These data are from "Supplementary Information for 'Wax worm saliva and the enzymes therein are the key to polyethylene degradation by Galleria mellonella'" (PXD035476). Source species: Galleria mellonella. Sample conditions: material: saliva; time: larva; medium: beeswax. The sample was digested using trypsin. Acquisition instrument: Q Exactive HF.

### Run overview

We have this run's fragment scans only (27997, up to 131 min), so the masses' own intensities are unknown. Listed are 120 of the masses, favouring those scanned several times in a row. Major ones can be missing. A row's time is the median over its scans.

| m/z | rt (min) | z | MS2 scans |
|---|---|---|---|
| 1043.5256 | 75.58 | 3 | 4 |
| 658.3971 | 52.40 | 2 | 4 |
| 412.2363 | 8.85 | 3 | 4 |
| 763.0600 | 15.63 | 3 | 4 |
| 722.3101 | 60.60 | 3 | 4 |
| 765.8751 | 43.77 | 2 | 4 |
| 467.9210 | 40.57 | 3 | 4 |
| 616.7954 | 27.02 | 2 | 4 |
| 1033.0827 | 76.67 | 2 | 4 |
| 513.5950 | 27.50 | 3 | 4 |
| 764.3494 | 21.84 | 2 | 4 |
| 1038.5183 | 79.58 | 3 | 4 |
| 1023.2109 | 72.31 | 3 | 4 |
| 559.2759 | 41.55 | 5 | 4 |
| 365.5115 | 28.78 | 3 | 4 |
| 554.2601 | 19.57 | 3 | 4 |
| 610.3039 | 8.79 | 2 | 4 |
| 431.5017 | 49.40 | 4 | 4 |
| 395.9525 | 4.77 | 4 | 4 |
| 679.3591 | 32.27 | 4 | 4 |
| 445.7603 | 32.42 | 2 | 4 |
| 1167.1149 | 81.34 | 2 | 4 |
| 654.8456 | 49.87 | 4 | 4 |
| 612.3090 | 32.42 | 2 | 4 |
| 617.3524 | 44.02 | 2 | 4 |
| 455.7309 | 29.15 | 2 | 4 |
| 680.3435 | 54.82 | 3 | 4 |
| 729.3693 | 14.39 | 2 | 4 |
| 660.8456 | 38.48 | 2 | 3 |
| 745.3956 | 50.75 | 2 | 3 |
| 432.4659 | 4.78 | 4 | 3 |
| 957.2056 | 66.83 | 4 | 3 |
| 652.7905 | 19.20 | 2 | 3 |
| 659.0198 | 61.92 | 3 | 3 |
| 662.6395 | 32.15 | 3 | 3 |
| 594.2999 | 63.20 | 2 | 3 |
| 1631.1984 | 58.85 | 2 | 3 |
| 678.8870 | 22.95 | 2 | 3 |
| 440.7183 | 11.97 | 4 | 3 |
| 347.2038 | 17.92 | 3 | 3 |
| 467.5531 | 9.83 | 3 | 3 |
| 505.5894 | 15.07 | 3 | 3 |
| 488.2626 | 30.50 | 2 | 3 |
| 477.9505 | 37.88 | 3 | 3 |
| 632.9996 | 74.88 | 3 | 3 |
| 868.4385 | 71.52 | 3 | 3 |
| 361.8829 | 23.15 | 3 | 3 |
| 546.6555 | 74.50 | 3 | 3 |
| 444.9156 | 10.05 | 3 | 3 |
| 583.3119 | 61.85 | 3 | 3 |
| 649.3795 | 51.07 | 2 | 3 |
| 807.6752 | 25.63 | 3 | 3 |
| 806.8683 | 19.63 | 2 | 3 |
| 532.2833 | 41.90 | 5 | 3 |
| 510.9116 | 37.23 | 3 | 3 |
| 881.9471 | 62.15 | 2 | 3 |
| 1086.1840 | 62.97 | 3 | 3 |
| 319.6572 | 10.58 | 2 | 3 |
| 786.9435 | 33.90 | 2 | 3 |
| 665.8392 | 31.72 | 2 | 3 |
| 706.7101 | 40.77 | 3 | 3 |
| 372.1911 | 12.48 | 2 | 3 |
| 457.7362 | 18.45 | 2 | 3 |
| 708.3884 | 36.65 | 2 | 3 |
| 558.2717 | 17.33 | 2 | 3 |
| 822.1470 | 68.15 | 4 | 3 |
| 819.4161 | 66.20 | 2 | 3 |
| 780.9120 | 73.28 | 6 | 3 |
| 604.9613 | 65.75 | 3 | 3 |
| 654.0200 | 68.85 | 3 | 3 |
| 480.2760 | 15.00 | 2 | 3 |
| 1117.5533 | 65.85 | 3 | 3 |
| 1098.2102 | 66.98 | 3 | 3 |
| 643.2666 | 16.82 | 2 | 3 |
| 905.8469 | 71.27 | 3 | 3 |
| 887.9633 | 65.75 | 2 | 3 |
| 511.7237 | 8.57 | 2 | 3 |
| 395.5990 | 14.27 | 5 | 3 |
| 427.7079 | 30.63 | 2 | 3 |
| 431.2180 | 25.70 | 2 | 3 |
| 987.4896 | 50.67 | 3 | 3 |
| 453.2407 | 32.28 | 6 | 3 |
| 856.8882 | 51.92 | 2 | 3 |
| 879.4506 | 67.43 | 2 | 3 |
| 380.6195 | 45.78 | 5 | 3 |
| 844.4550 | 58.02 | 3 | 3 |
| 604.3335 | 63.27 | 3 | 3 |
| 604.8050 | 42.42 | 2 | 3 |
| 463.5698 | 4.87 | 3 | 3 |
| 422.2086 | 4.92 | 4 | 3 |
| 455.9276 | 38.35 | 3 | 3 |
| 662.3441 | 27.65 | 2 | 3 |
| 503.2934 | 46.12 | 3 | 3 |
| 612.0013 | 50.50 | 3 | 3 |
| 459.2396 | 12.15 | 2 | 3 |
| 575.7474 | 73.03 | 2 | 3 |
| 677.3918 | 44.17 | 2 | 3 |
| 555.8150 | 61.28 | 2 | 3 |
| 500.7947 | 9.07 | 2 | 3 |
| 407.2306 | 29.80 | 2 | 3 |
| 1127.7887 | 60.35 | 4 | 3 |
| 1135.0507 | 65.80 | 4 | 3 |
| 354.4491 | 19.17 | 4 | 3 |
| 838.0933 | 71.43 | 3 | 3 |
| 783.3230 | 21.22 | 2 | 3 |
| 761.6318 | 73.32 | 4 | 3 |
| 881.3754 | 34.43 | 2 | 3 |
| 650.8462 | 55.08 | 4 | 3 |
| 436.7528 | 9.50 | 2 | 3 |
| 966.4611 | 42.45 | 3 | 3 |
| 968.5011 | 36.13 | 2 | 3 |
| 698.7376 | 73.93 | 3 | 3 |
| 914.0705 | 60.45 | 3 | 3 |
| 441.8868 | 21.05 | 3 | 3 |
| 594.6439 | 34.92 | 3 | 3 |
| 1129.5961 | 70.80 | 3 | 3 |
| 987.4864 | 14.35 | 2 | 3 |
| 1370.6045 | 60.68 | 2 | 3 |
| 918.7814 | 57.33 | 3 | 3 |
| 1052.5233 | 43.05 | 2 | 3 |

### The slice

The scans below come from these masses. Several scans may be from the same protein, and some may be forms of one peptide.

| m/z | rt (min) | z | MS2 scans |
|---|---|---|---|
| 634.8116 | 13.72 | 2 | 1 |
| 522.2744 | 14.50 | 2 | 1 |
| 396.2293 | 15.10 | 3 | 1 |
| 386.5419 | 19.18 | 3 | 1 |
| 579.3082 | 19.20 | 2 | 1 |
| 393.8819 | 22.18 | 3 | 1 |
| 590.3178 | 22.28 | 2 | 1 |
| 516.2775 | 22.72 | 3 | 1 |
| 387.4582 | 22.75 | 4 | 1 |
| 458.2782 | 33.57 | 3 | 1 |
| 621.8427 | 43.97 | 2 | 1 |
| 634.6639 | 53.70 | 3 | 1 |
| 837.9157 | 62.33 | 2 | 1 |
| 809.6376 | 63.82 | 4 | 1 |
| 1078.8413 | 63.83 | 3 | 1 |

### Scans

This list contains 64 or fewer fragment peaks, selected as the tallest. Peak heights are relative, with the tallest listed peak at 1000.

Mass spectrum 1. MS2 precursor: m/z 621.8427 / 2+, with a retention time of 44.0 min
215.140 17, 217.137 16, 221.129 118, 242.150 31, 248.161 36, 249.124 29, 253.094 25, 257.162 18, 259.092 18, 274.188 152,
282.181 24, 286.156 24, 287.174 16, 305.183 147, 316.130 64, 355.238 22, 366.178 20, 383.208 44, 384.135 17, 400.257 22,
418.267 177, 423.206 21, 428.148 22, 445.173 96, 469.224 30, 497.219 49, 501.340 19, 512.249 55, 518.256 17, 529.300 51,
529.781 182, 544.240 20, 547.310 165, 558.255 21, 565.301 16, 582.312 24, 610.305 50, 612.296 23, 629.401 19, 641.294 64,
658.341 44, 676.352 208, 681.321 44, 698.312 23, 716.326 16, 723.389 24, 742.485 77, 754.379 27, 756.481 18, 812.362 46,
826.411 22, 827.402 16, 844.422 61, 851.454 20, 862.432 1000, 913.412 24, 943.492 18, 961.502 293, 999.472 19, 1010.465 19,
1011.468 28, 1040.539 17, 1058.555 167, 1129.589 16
ID: LAPVWEELGTK
Confidence: 99%
Protein: Protein disulfide-isomerase (LOC113518110, A0A6J1WSZ9)
Fragment ions: 248.161 is y(2), 259.092 is EE internal, 282.181 is b(3), 286.156 is VW internal, 287.174 is y(3)-H2O, 305.183 is y(3), 316.130 is WE internal, 383.208 is PVW internal, 400.257 is y(4)-H2O, 418.267 is y(4), 423.206 is y(7)-NH3++, 445.173 is WEE internal, 512.249 is PVWE internal, 529.300 is y(5)-H2O, 529.781 is y(9)++, 544.240 is VWEE internal, 547.310 is y(5), 558.255 is WEEL internal, 565.301 is y(10)++, 641.294 is PVWEE internal, 658.341 is y(6)-H2O, 676.352 is y(6), 754.379 is PVWEEL internal, 844.422 is y(7)-H2O, 862.432 is y(7), 943.492 is y(8)-H2O, 961.502 is y(8), 1040.539 is y(9)-H2O, 1058.555 is y(9), 1129.589 is y(10)

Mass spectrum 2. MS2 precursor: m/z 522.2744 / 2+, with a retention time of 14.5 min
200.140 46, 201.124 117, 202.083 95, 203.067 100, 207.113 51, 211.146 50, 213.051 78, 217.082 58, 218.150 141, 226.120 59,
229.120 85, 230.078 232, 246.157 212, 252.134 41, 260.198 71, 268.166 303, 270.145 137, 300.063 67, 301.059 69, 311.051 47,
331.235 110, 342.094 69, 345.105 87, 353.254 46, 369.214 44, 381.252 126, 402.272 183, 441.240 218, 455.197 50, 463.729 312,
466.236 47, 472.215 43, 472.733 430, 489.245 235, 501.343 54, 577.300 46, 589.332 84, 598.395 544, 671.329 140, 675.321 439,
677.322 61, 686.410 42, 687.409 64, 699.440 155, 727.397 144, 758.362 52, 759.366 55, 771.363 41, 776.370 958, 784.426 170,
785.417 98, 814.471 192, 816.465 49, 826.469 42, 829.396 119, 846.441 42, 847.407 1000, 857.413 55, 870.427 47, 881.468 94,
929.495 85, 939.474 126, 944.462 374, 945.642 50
ID: NDDTPVALAK
Confidence: 99%
Protein: Protein disulfide-isomerase (LOC113518110, A0A6J1WSZ9)
Fragment ions: 200.140 is y(2)-H2O, 201.124 is y(2)-NH3, 202.083 is a(2), 213.051 is b(2)-NH3, 218.150 is y(2), 230.078 is b(2), 268.166 is PVA internal, 331.235 is y(3), 345.105 is b(3), 369.214 is TPVA internal, 381.252 is PVAL internal, 402.272 is y(4), 501.343 is y(5), 598.395 is y(6), 699.440 is y(7), 814.471 is y(8), 929.495 is y(9)

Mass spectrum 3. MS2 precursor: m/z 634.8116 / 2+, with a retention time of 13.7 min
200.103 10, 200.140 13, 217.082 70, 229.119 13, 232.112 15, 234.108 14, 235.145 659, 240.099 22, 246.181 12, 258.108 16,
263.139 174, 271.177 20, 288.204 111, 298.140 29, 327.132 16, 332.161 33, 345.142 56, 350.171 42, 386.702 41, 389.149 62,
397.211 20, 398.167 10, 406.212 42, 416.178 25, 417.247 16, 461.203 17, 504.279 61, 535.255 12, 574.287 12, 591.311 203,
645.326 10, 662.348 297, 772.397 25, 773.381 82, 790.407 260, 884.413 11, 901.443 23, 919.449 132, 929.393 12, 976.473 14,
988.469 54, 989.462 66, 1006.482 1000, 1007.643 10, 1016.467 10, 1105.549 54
ID: YVSEQASSELR
Confidence: 99%
Protein: Protein disulfide-isomerase (LOC113518110, A0A6J1WSZ9)
Fragment ions: 200.103 is QA internal, 217.082 is SE internal, 235.145 is a(2), 240.099 is EQ-H2O internal, 258.108 is EQ internal, 263.139 is b(2), 271.177 is y(2)-NH3, 288.204 is y(2), 327.132 is SEQ-H2O internal, 332.161 is b(3)-H2O, 345.142 is SEQ internal, 350.171 is b(3), 386.702 is y(7)-H2O++, 416.178 is SEQA internal, 417.247 is y(3), 461.203 is b(4)-H2O, 504.279 is y(4), 574.287 is y(5)-NH3, 591.311 is y(5), 645.326 is y(6)-NH3, 662.348 is y(6), 772.397 is y(7)-H2O, 773.381 is y(7)-NH3, 790.407 is y(7), 901.443 is y(8)-H2O, 919.449 is y(8), 988.469 is y(9)-H2O, 989.462 is y(9)-NH3, 1006.482 is y(9), 1105.549 is y(10)

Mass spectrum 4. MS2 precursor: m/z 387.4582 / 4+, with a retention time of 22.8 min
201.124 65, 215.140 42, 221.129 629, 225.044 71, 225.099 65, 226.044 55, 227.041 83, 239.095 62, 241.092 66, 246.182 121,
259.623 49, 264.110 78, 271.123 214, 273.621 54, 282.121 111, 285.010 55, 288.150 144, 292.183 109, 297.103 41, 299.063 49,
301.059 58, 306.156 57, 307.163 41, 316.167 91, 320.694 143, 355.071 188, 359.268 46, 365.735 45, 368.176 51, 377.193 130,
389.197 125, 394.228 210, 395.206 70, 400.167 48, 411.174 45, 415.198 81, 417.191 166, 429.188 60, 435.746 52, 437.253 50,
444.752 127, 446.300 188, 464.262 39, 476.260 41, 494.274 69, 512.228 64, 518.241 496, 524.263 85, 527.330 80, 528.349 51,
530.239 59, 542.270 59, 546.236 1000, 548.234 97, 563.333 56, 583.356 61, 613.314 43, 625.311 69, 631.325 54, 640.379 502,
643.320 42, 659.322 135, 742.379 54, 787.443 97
ID: MREEITFGHSIVK
Confidence: 99%
Protein: Protein disulfide-isomerase (LOC113518110, A0A6J1WSZ9)
Fragment ions: 201.124 is SI internal, 215.140 is y(4)-NH3++, 225.099 is HS internal, 246.182 is y(2), 264.110 is GHS-H2O internal, 271.123 is b(2)-NH3, 273.621 is b(4)++, 282.121 is GHS internal, 288.150 is b(2), 292.183 is y(5)++, 320.694 is y(6)++, 359.268 is y(3), 389.197 is a(3), 394.228 is y(7)++, 395.206 is GHSI internal, 400.167 is b(3)-NH3, 417.191 is b(3), 429.188 is FGHS internal, 435.746 is y(8)-H2O++, 437.253 is HSIV internal, 444.752 is y(8)++, 446.300 is y(4), 518.241 is a(4), 546.236 is b(4), 583.356 is y(5), 631.325 is a(5), 640.379 is y(6), 659.322 is b(5), 787.443 is y(7)

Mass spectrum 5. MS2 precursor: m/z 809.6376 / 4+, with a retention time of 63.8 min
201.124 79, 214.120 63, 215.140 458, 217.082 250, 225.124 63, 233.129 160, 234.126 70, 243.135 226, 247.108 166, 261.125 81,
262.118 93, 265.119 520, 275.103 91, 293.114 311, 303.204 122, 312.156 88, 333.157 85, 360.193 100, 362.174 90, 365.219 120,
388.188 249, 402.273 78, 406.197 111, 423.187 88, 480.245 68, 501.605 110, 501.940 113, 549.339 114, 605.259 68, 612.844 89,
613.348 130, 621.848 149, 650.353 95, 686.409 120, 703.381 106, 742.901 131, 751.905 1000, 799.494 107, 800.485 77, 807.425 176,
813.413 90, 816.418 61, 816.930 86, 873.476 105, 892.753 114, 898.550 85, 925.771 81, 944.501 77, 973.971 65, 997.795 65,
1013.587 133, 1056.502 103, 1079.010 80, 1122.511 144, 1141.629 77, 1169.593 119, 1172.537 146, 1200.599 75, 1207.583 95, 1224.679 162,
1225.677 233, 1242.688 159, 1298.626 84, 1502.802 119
ID: ELSEVNFAVSDKDDFTHELNEYGIDFAK selected as M+3
Confidence: 85%
Protein: Protein disulfide-isomerase (LOC113518110, A0A6J1WSZ9)
Fragment ions: 201.124 is y(2)-NH3, 215.140 is a(2), 225.124 is b(2)-H2O, 243.135 is b(2), 312.156 is b(3)-H2O, 333.157 is NFA internal, 365.219 is y(3), 480.245 is y(4), 650.353 is y(6), 813.413 is y(7), 1056.502 is y(9), 1079.010 is y(18)++, 1122.511 is y(19)++, 1169.593 is y(10), 1207.583 is y(21)++, 1298.626 is y(11)

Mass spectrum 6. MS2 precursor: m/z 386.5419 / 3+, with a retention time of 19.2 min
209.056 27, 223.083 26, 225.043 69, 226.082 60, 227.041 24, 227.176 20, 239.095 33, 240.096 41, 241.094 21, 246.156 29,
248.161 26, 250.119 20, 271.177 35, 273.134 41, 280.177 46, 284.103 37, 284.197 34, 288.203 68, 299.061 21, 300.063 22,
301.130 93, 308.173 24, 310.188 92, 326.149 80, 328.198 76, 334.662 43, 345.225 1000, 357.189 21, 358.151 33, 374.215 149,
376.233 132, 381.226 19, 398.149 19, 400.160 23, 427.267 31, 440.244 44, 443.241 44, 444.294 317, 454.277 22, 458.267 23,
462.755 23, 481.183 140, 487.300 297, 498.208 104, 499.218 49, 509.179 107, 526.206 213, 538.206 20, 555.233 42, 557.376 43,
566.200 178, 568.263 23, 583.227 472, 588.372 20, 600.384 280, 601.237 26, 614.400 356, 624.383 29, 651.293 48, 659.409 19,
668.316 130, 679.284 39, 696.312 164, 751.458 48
ID: ENYHGLVGIR
Confidence: 99%
Protein: Protein disulfide-isomerase (LOC113518110, A0A6J1WSZ9)
Fragment ions: 226.082 is b(2)-H2O, 271.177 is y(2)-NH3, 273.134 is YH-CO internal, 288.203 is y(2), 301.130 is YH internal, 308.173 is HGL internal, 328.198 is y(3)-NH3, 345.225 is y(3), 358.151 is YHG internal, 376.233 is y(7)++, 427.267 is y(4)-NH3, 444.294 is y(4), 526.206 is b(4)-H2O, 557.376 is y(5), 583.227 is b(5)-H2O, 601.237 is b(5), 614.400 is y(6), 696.312 is b(6)-H2O, 751.458 is y(7)

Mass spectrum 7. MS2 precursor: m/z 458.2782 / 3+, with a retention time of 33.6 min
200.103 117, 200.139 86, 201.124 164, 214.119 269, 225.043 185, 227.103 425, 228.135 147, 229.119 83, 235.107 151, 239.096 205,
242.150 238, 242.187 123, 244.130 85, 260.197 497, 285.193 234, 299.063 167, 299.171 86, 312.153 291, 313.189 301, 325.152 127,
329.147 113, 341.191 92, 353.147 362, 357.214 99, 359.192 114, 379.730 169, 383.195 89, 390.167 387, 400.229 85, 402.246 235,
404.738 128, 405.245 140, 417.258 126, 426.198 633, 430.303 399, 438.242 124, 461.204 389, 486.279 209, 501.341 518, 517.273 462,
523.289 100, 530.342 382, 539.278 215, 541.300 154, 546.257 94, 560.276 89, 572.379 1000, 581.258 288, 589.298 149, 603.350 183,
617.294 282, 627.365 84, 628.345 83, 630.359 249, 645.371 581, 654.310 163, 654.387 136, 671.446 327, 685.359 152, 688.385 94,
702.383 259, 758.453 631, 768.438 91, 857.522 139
ID: LKPEYAVAAGILK
Confidence: 99%
Protein: Protein disulfide-isomerase (LOC113518110, A0A6J1WSZ9)
Fragment ions: 200.103 is AAG internal, 242.150 is AVA internal, 242.187 is b(2), 260.197 is y(2), 299.171 is VAAG internal, 313.189 is AVAA internal, 390.167 is PEY internal, 430.303 is y(4), 461.204 is PEYA internal, 501.341 is y(5), 560.276 is PEYAV internal, 572.379 is y(6), 671.446 is y(7), 685.359 is b(6)-NH3, 702.383 is b(6)
Apparently also in the isolation window: KLDPSLLNIQTK/3 at m/z 457.27, with 357.214 is b(3), 541.300 is b(5), 603.350 is y(5), 654.387 is b(6)

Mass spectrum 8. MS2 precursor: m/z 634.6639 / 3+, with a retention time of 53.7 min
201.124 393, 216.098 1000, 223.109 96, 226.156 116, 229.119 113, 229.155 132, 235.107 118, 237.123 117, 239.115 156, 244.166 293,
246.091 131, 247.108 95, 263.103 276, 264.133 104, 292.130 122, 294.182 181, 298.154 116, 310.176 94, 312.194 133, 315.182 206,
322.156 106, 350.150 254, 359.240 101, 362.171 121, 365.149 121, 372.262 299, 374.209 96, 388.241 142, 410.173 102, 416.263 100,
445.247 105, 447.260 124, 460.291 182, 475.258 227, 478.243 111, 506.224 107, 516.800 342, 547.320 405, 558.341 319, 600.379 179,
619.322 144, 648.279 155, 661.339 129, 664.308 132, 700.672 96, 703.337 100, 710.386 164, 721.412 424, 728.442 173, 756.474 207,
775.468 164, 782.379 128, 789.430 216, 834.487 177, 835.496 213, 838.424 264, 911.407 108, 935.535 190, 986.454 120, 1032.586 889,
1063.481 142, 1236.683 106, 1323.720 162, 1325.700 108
ID: SQFDVSGFPTIYWKPK selected as M+2
Confidence: 99%
Protein: Protein disulfide-isomerase (LOC113518110, A0A6J1WSZ9)
Fragment ions: 216.098 is b(2), 226.156 is y(2)-H2O, 244.166 is y(2), 292.130 is SGF internal, 294.182 is PTI-H2O internal, 312.194 is PTI internal, 362.171 is FDV internal, 372.262 is y(3), 475.258 is PTIY internal, 478.243 is YWK internal, 516.800 is y(8)++, 558.341 is y(4), 661.339 is PTIYW internal, 721.412 is y(5), 789.430 is PTIYWK internal, 834.487 is y(6), 835.496 is y(6) isotope, 935.535 is y(7), 1032.586 is y(8), 1236.683 is y(10), 1323.720 is y(11)

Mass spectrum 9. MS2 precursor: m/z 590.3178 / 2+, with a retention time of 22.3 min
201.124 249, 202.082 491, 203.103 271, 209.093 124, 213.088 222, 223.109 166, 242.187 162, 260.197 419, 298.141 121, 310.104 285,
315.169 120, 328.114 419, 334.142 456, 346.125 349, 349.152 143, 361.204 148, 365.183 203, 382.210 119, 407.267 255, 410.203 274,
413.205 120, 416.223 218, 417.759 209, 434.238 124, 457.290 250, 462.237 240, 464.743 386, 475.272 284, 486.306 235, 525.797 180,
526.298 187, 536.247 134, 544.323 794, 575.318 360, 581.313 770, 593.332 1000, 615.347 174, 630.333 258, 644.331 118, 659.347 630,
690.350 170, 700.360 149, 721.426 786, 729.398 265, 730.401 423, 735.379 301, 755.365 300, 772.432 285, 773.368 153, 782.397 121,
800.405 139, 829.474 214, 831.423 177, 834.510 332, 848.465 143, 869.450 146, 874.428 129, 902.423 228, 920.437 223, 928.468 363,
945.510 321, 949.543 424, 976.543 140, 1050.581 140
ID: ETDLKGEFLK
Confidence: 99%
Protein: Protein disulfide-isomerase (LOC113518110, A0A6J1WSZ9)
Fragment ions: 203.103 is a(2), 213.088 is b(2)-H2O, 242.187 is y(2)-H2O, 260.197 is y(2), 315.169 is KGE internal, 328.114 is b(3)-H2O, 334.142 is GEF internal, 346.125 is b(3), 407.267 is y(3), 417.759 is y(7)++, 462.237 is KGEF internal, 475.272 is y(8)++, 525.797 is y(9)++, 526.298 is y(9)++ isotope, 575.318 is y(5)-H2O, 581.313 is p-H2O++, 593.332 is y(5), 644.331 is b(6), 721.426 is y(6), 755.365 is b(7)-H2O, 773.368 is b(7), 834.510 is y(7), 902.423 is b(8)-H2O, 920.437 is b(8), 949.543 is y(8), 1050.581 is y(9)

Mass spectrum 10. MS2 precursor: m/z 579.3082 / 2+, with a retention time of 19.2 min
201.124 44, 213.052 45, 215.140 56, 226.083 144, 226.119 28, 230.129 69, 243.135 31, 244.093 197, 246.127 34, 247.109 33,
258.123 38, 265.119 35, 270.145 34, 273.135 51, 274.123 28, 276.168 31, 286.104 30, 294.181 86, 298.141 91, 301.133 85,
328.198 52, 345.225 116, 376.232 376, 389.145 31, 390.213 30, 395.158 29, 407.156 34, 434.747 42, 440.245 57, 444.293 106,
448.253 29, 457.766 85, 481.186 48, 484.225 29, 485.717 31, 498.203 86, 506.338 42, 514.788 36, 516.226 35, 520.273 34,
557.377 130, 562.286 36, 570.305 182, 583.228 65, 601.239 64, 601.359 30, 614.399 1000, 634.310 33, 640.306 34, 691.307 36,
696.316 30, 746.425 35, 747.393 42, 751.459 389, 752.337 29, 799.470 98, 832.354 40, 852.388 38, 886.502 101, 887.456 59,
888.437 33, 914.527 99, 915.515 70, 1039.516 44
The same neutral mass as scan 6, in a different charge state and at about the same time. Recurring here: that scan's b(5), y(3), y(4), y(5), y(6), y(7) and y(7)++.
ID: ENYHGLVGIR
Confidence: 99%
Protein: Protein disulfide-isomerase (LOC113518110, A0A6J1WSZ9)
Fragment ions: 226.083 is b(2)-H2O, 244.093 is b(2), 273.135 is YH-CO internal, 301.133 is YH internal, 328.198 is y(3)-NH3, 345.225 is y(3), 376.232 is y(7)++, 389.145 is b(3)-H2O, 407.156 is b(3), 444.293 is y(4), 457.766 is y(8)++, 514.788 is y(9)++, 557.377 is y(5), 570.305 is p-H2O++, 583.228 is b(5)-H2O, 601.239 is b(5), 614.399 is y(6), 696.316 is b(6)-H2O, 751.459 is y(7), 914.527 is y(8)

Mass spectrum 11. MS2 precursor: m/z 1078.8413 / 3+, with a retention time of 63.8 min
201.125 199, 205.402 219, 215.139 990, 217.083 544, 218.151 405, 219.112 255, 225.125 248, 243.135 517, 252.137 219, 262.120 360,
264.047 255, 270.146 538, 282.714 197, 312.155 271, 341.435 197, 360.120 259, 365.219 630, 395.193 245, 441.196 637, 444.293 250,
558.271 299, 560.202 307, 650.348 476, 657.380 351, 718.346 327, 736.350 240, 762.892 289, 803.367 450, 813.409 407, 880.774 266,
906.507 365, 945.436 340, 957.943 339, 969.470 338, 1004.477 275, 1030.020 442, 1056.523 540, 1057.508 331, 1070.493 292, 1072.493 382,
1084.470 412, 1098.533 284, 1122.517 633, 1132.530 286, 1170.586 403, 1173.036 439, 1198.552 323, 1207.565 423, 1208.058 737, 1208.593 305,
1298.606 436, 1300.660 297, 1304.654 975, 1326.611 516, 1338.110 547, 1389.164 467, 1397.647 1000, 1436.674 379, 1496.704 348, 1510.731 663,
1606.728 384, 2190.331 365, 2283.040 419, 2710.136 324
ID: ELSEVNFAVSDKDDFTHELNEYGIDFAK selected as M+2
Confidence: 90%
Protein: Protein disulfide-isomerase (LOC113518110, A0A6J1WSZ9)
Fragment ions: 201.125 is y(2)-NH3, 215.139 is a(2), 218.151 is y(2), 225.125 is b(2)-H2O, 243.135 is b(2), 312.155 is b(3)-H2O, 365.219 is y(3), 441.196 is b(4)-H2O, 558.271 is b(5), 650.348 is y(6), 718.346 is y(12)++, 813.409 is y(7), 1070.493 is y(18)-NH3++, 1072.493 is p-NH3+++, 1122.517 is y(19)++, 1198.552 is y(21)-H2O++, 1207.565 is y(21)++, 1208.058 is y(21)++ isotope, 1298.606 is y(11), 1338.110 is y(23)++

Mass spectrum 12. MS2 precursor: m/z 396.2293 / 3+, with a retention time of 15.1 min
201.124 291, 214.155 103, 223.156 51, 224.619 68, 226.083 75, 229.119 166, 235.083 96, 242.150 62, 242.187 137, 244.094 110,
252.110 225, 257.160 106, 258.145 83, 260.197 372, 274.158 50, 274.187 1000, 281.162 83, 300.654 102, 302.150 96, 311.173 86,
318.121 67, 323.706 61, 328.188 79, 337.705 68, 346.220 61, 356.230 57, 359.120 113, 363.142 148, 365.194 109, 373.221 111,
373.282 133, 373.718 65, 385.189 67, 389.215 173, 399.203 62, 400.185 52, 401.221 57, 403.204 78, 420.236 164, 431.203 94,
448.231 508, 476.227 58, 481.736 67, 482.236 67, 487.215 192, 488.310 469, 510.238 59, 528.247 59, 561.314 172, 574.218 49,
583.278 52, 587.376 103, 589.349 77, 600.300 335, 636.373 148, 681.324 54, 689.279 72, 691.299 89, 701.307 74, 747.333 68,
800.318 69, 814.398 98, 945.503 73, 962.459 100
ID: LKNEDVDIIK
Confidence: 99%
Protein: Protein disulfide-isomerase (LOC113518110, A0A6J1WSZ9)
Fragment ions: 242.187 is b(2), 260.197 is y(2), 300.654 is b(5)++, 328.188 is VDI internal, 356.230 is b(3), 359.120 is NED internal, 373.282 is y(3), 487.215 is KNED internal, 488.310 is y(4), 583.278 is b(5)-NH3, 587.376 is y(5), 600.300 is b(5), 814.398 is b(7)

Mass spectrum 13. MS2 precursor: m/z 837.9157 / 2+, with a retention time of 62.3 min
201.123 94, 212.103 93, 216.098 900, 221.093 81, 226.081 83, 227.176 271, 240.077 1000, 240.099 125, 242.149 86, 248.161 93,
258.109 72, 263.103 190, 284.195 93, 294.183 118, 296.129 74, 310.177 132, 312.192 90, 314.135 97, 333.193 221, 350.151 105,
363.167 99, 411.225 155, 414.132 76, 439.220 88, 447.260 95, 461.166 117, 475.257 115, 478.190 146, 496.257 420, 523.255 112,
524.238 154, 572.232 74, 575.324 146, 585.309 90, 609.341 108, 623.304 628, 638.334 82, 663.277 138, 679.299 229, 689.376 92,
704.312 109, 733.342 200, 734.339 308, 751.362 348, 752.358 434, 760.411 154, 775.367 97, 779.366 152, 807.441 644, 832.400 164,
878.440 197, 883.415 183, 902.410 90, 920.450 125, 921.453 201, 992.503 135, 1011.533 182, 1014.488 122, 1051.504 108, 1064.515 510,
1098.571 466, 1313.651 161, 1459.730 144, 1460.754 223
ID: SQFDVSGFPTIYWK
Confidence: 99%
Protein: Protein disulfide-isomerase (LOC113518110, A0A6J1WSZ9)
Fragment ions: 216.098 is b(2), 294.183 is PTI-H2O internal, 312.192 is PTI internal, 333.193 is y(2), 363.167 is b(3), 461.166 is b(4)-NH3, 475.257 is PTIY internal, 478.190 is b(4), 496.257 is y(3), 609.341 is y(4), 807.441 is y(6), 1011.533 is y(8), 1098.571 is y(9), 1459.730 is y(12)

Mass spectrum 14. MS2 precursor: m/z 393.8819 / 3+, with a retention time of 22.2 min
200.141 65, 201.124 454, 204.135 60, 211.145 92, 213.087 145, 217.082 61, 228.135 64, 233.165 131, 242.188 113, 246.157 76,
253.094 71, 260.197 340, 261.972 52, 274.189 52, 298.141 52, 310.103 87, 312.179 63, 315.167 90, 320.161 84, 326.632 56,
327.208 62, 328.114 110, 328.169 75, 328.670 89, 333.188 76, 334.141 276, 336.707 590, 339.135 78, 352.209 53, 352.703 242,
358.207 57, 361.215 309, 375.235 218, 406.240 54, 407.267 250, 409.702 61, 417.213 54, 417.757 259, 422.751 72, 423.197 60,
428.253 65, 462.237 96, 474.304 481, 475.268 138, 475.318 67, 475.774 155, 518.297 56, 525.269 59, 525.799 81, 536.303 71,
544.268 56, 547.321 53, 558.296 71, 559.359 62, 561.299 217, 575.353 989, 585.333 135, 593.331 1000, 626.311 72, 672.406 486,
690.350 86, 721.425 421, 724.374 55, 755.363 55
Same neutral mass as scan 9, in a different charge state and at about the same time. Shared peaks include scan 9's y(2), y(3), y(5), y(6), y(7)++, y(8)++ and y(9)++.
ID: ETDLKGEFLK
Confidence: 99%
Protein: Protein disulfide-isomerase (LOC113518110, A0A6J1WSZ9)
Fragment ions: 204.135 is y(3)++, 213.087 is b(2)-H2O, 242.188 is y(2)-H2O, 260.197 is y(2), 315.167 is KGE internal, 328.114 is b(3)-H2O, 334.141 is GEF internal, 352.209 is y(6)-H2O++, 352.703 is y(6)-NH3++, 361.215 is y(6)++, 407.267 is y(3), 417.757 is y(7)++, 428.253 is LKGE internal, 462.237 is KGEF internal, 475.268 is y(8)++, 518.297 is y(4)-H2O, 525.799 is y(9)++, 536.303 is y(4), 593.331 is y(5), 626.311 is b(6)-H2O, 721.425 is y(6), 755.363 is b(7)-H2O

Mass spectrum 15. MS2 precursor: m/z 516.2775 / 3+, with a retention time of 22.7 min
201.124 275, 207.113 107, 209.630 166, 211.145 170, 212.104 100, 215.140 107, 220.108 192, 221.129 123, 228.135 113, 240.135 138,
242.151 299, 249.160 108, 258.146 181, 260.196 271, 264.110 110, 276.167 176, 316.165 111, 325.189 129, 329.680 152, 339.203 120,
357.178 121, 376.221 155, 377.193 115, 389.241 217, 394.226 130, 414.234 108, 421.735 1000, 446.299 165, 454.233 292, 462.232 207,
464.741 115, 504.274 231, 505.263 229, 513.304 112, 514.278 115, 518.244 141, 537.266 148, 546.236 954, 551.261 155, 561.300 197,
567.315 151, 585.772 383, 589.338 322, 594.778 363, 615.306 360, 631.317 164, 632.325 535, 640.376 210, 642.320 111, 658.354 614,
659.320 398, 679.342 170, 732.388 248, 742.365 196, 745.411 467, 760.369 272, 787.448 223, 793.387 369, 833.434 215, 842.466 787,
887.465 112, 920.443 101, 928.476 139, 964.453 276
Same neutral mass as scan 4, at another charge and at about the same time. Recurring here: scan 4's b(4), b(5), y(4), y(6), y(7) and y(7)++.
ID: MREEITFGHSIVK
Confidence: 90%
Protein: Protein disulfide-isomerase (LOC113518110, A0A6J1WSZ9)
Fragment ions: 215.140 is y(4)-NH3++, 394.226 is y(7)++, 446.299 is y(4), 518.244 is a(4), 546.236 is b(4), 551.261 is b(9)++, 585.772 is b(10)-H2O++, 594.778 is b(10)++, 640.376 is y(6), 642.320 is b(11)-H2O++, 659.320 is b(5), 742.365 is b(6)-H2O, 760.369 is b(6), 787.448 is y(7), 964.453 is b(8)

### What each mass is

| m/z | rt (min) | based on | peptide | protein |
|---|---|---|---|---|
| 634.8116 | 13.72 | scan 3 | YVSEQASSELR | Protein disulfide-isomerase (A0A6J1WSZ9) |
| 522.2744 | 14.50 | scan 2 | NDDTPVALAK | Protein disulfide-isomerase (A0A6J1WSZ9) |
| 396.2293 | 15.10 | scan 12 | LKNEDVDIIK | Protein disulfide-isomerase (A0A6J1WSZ9) |
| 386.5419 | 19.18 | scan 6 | ENYHGLVGIR | Protein disulfide-isomerase (A0A6J1WSZ9) |
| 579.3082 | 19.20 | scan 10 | ENYHGLVGIR | Protein disulfide-isomerase (A0A6J1WSZ9) |
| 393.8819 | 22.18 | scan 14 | ETDLKGEFLK | Protein disulfide-isomerase (A0A6J1WSZ9) |
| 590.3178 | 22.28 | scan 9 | ETDLKGEFLK | Protein disulfide-isomerase (A0A6J1WSZ9) |
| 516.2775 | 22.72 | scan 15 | MREEITFGHSIVK | Protein disulfide-isomerase (A0A6J1WSZ9) |
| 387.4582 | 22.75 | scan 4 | MREEITFGHSIVK | Protein disulfide-isomerase (A0A6J1WSZ9) |
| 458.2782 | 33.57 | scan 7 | LKPEYAVAAGILK | Protein disulfide-isomerase (A0A6J1WSZ9) |
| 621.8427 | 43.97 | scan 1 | LAPVWEELGTK | Protein disulfide-isomerase (A0A6J1WSZ9) |
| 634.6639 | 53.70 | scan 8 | SQFDVSGFPTIYWKPK selected as M+2 | Protein disulfide-isomerase (A0A6J1WSZ9) |
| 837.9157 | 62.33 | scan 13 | SQFDVSGFPTIYWK | Protein disulfide-isomerase (A0A6J1WSZ9) |
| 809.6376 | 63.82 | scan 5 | ELSEVNFAVSDKDDFTHELNEYGIDFAK selected as M+3 | Protein disulfide-isomerase (A0A6J1WSZ9) |
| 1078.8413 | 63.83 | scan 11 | ELSEVNFAVSDKDDFTHELNEYGIDFAK selected as M+2 | Protein disulfide-isomerase (A0A6J1WSZ9) |

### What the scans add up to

- Scans 1, 2, 3, 4, 5, 6, 7, 8, 9, 10, 11, 12, 13, 14 and 15: 11 peptides of Protein disulfide-isomerase (LOC113518110, A0A6J1WSZ9). These scans cover residues 57-79, 161-170, 175-187, 233-242, 283-310, 400-420, 431-446 and 467-477 of its 490 residues.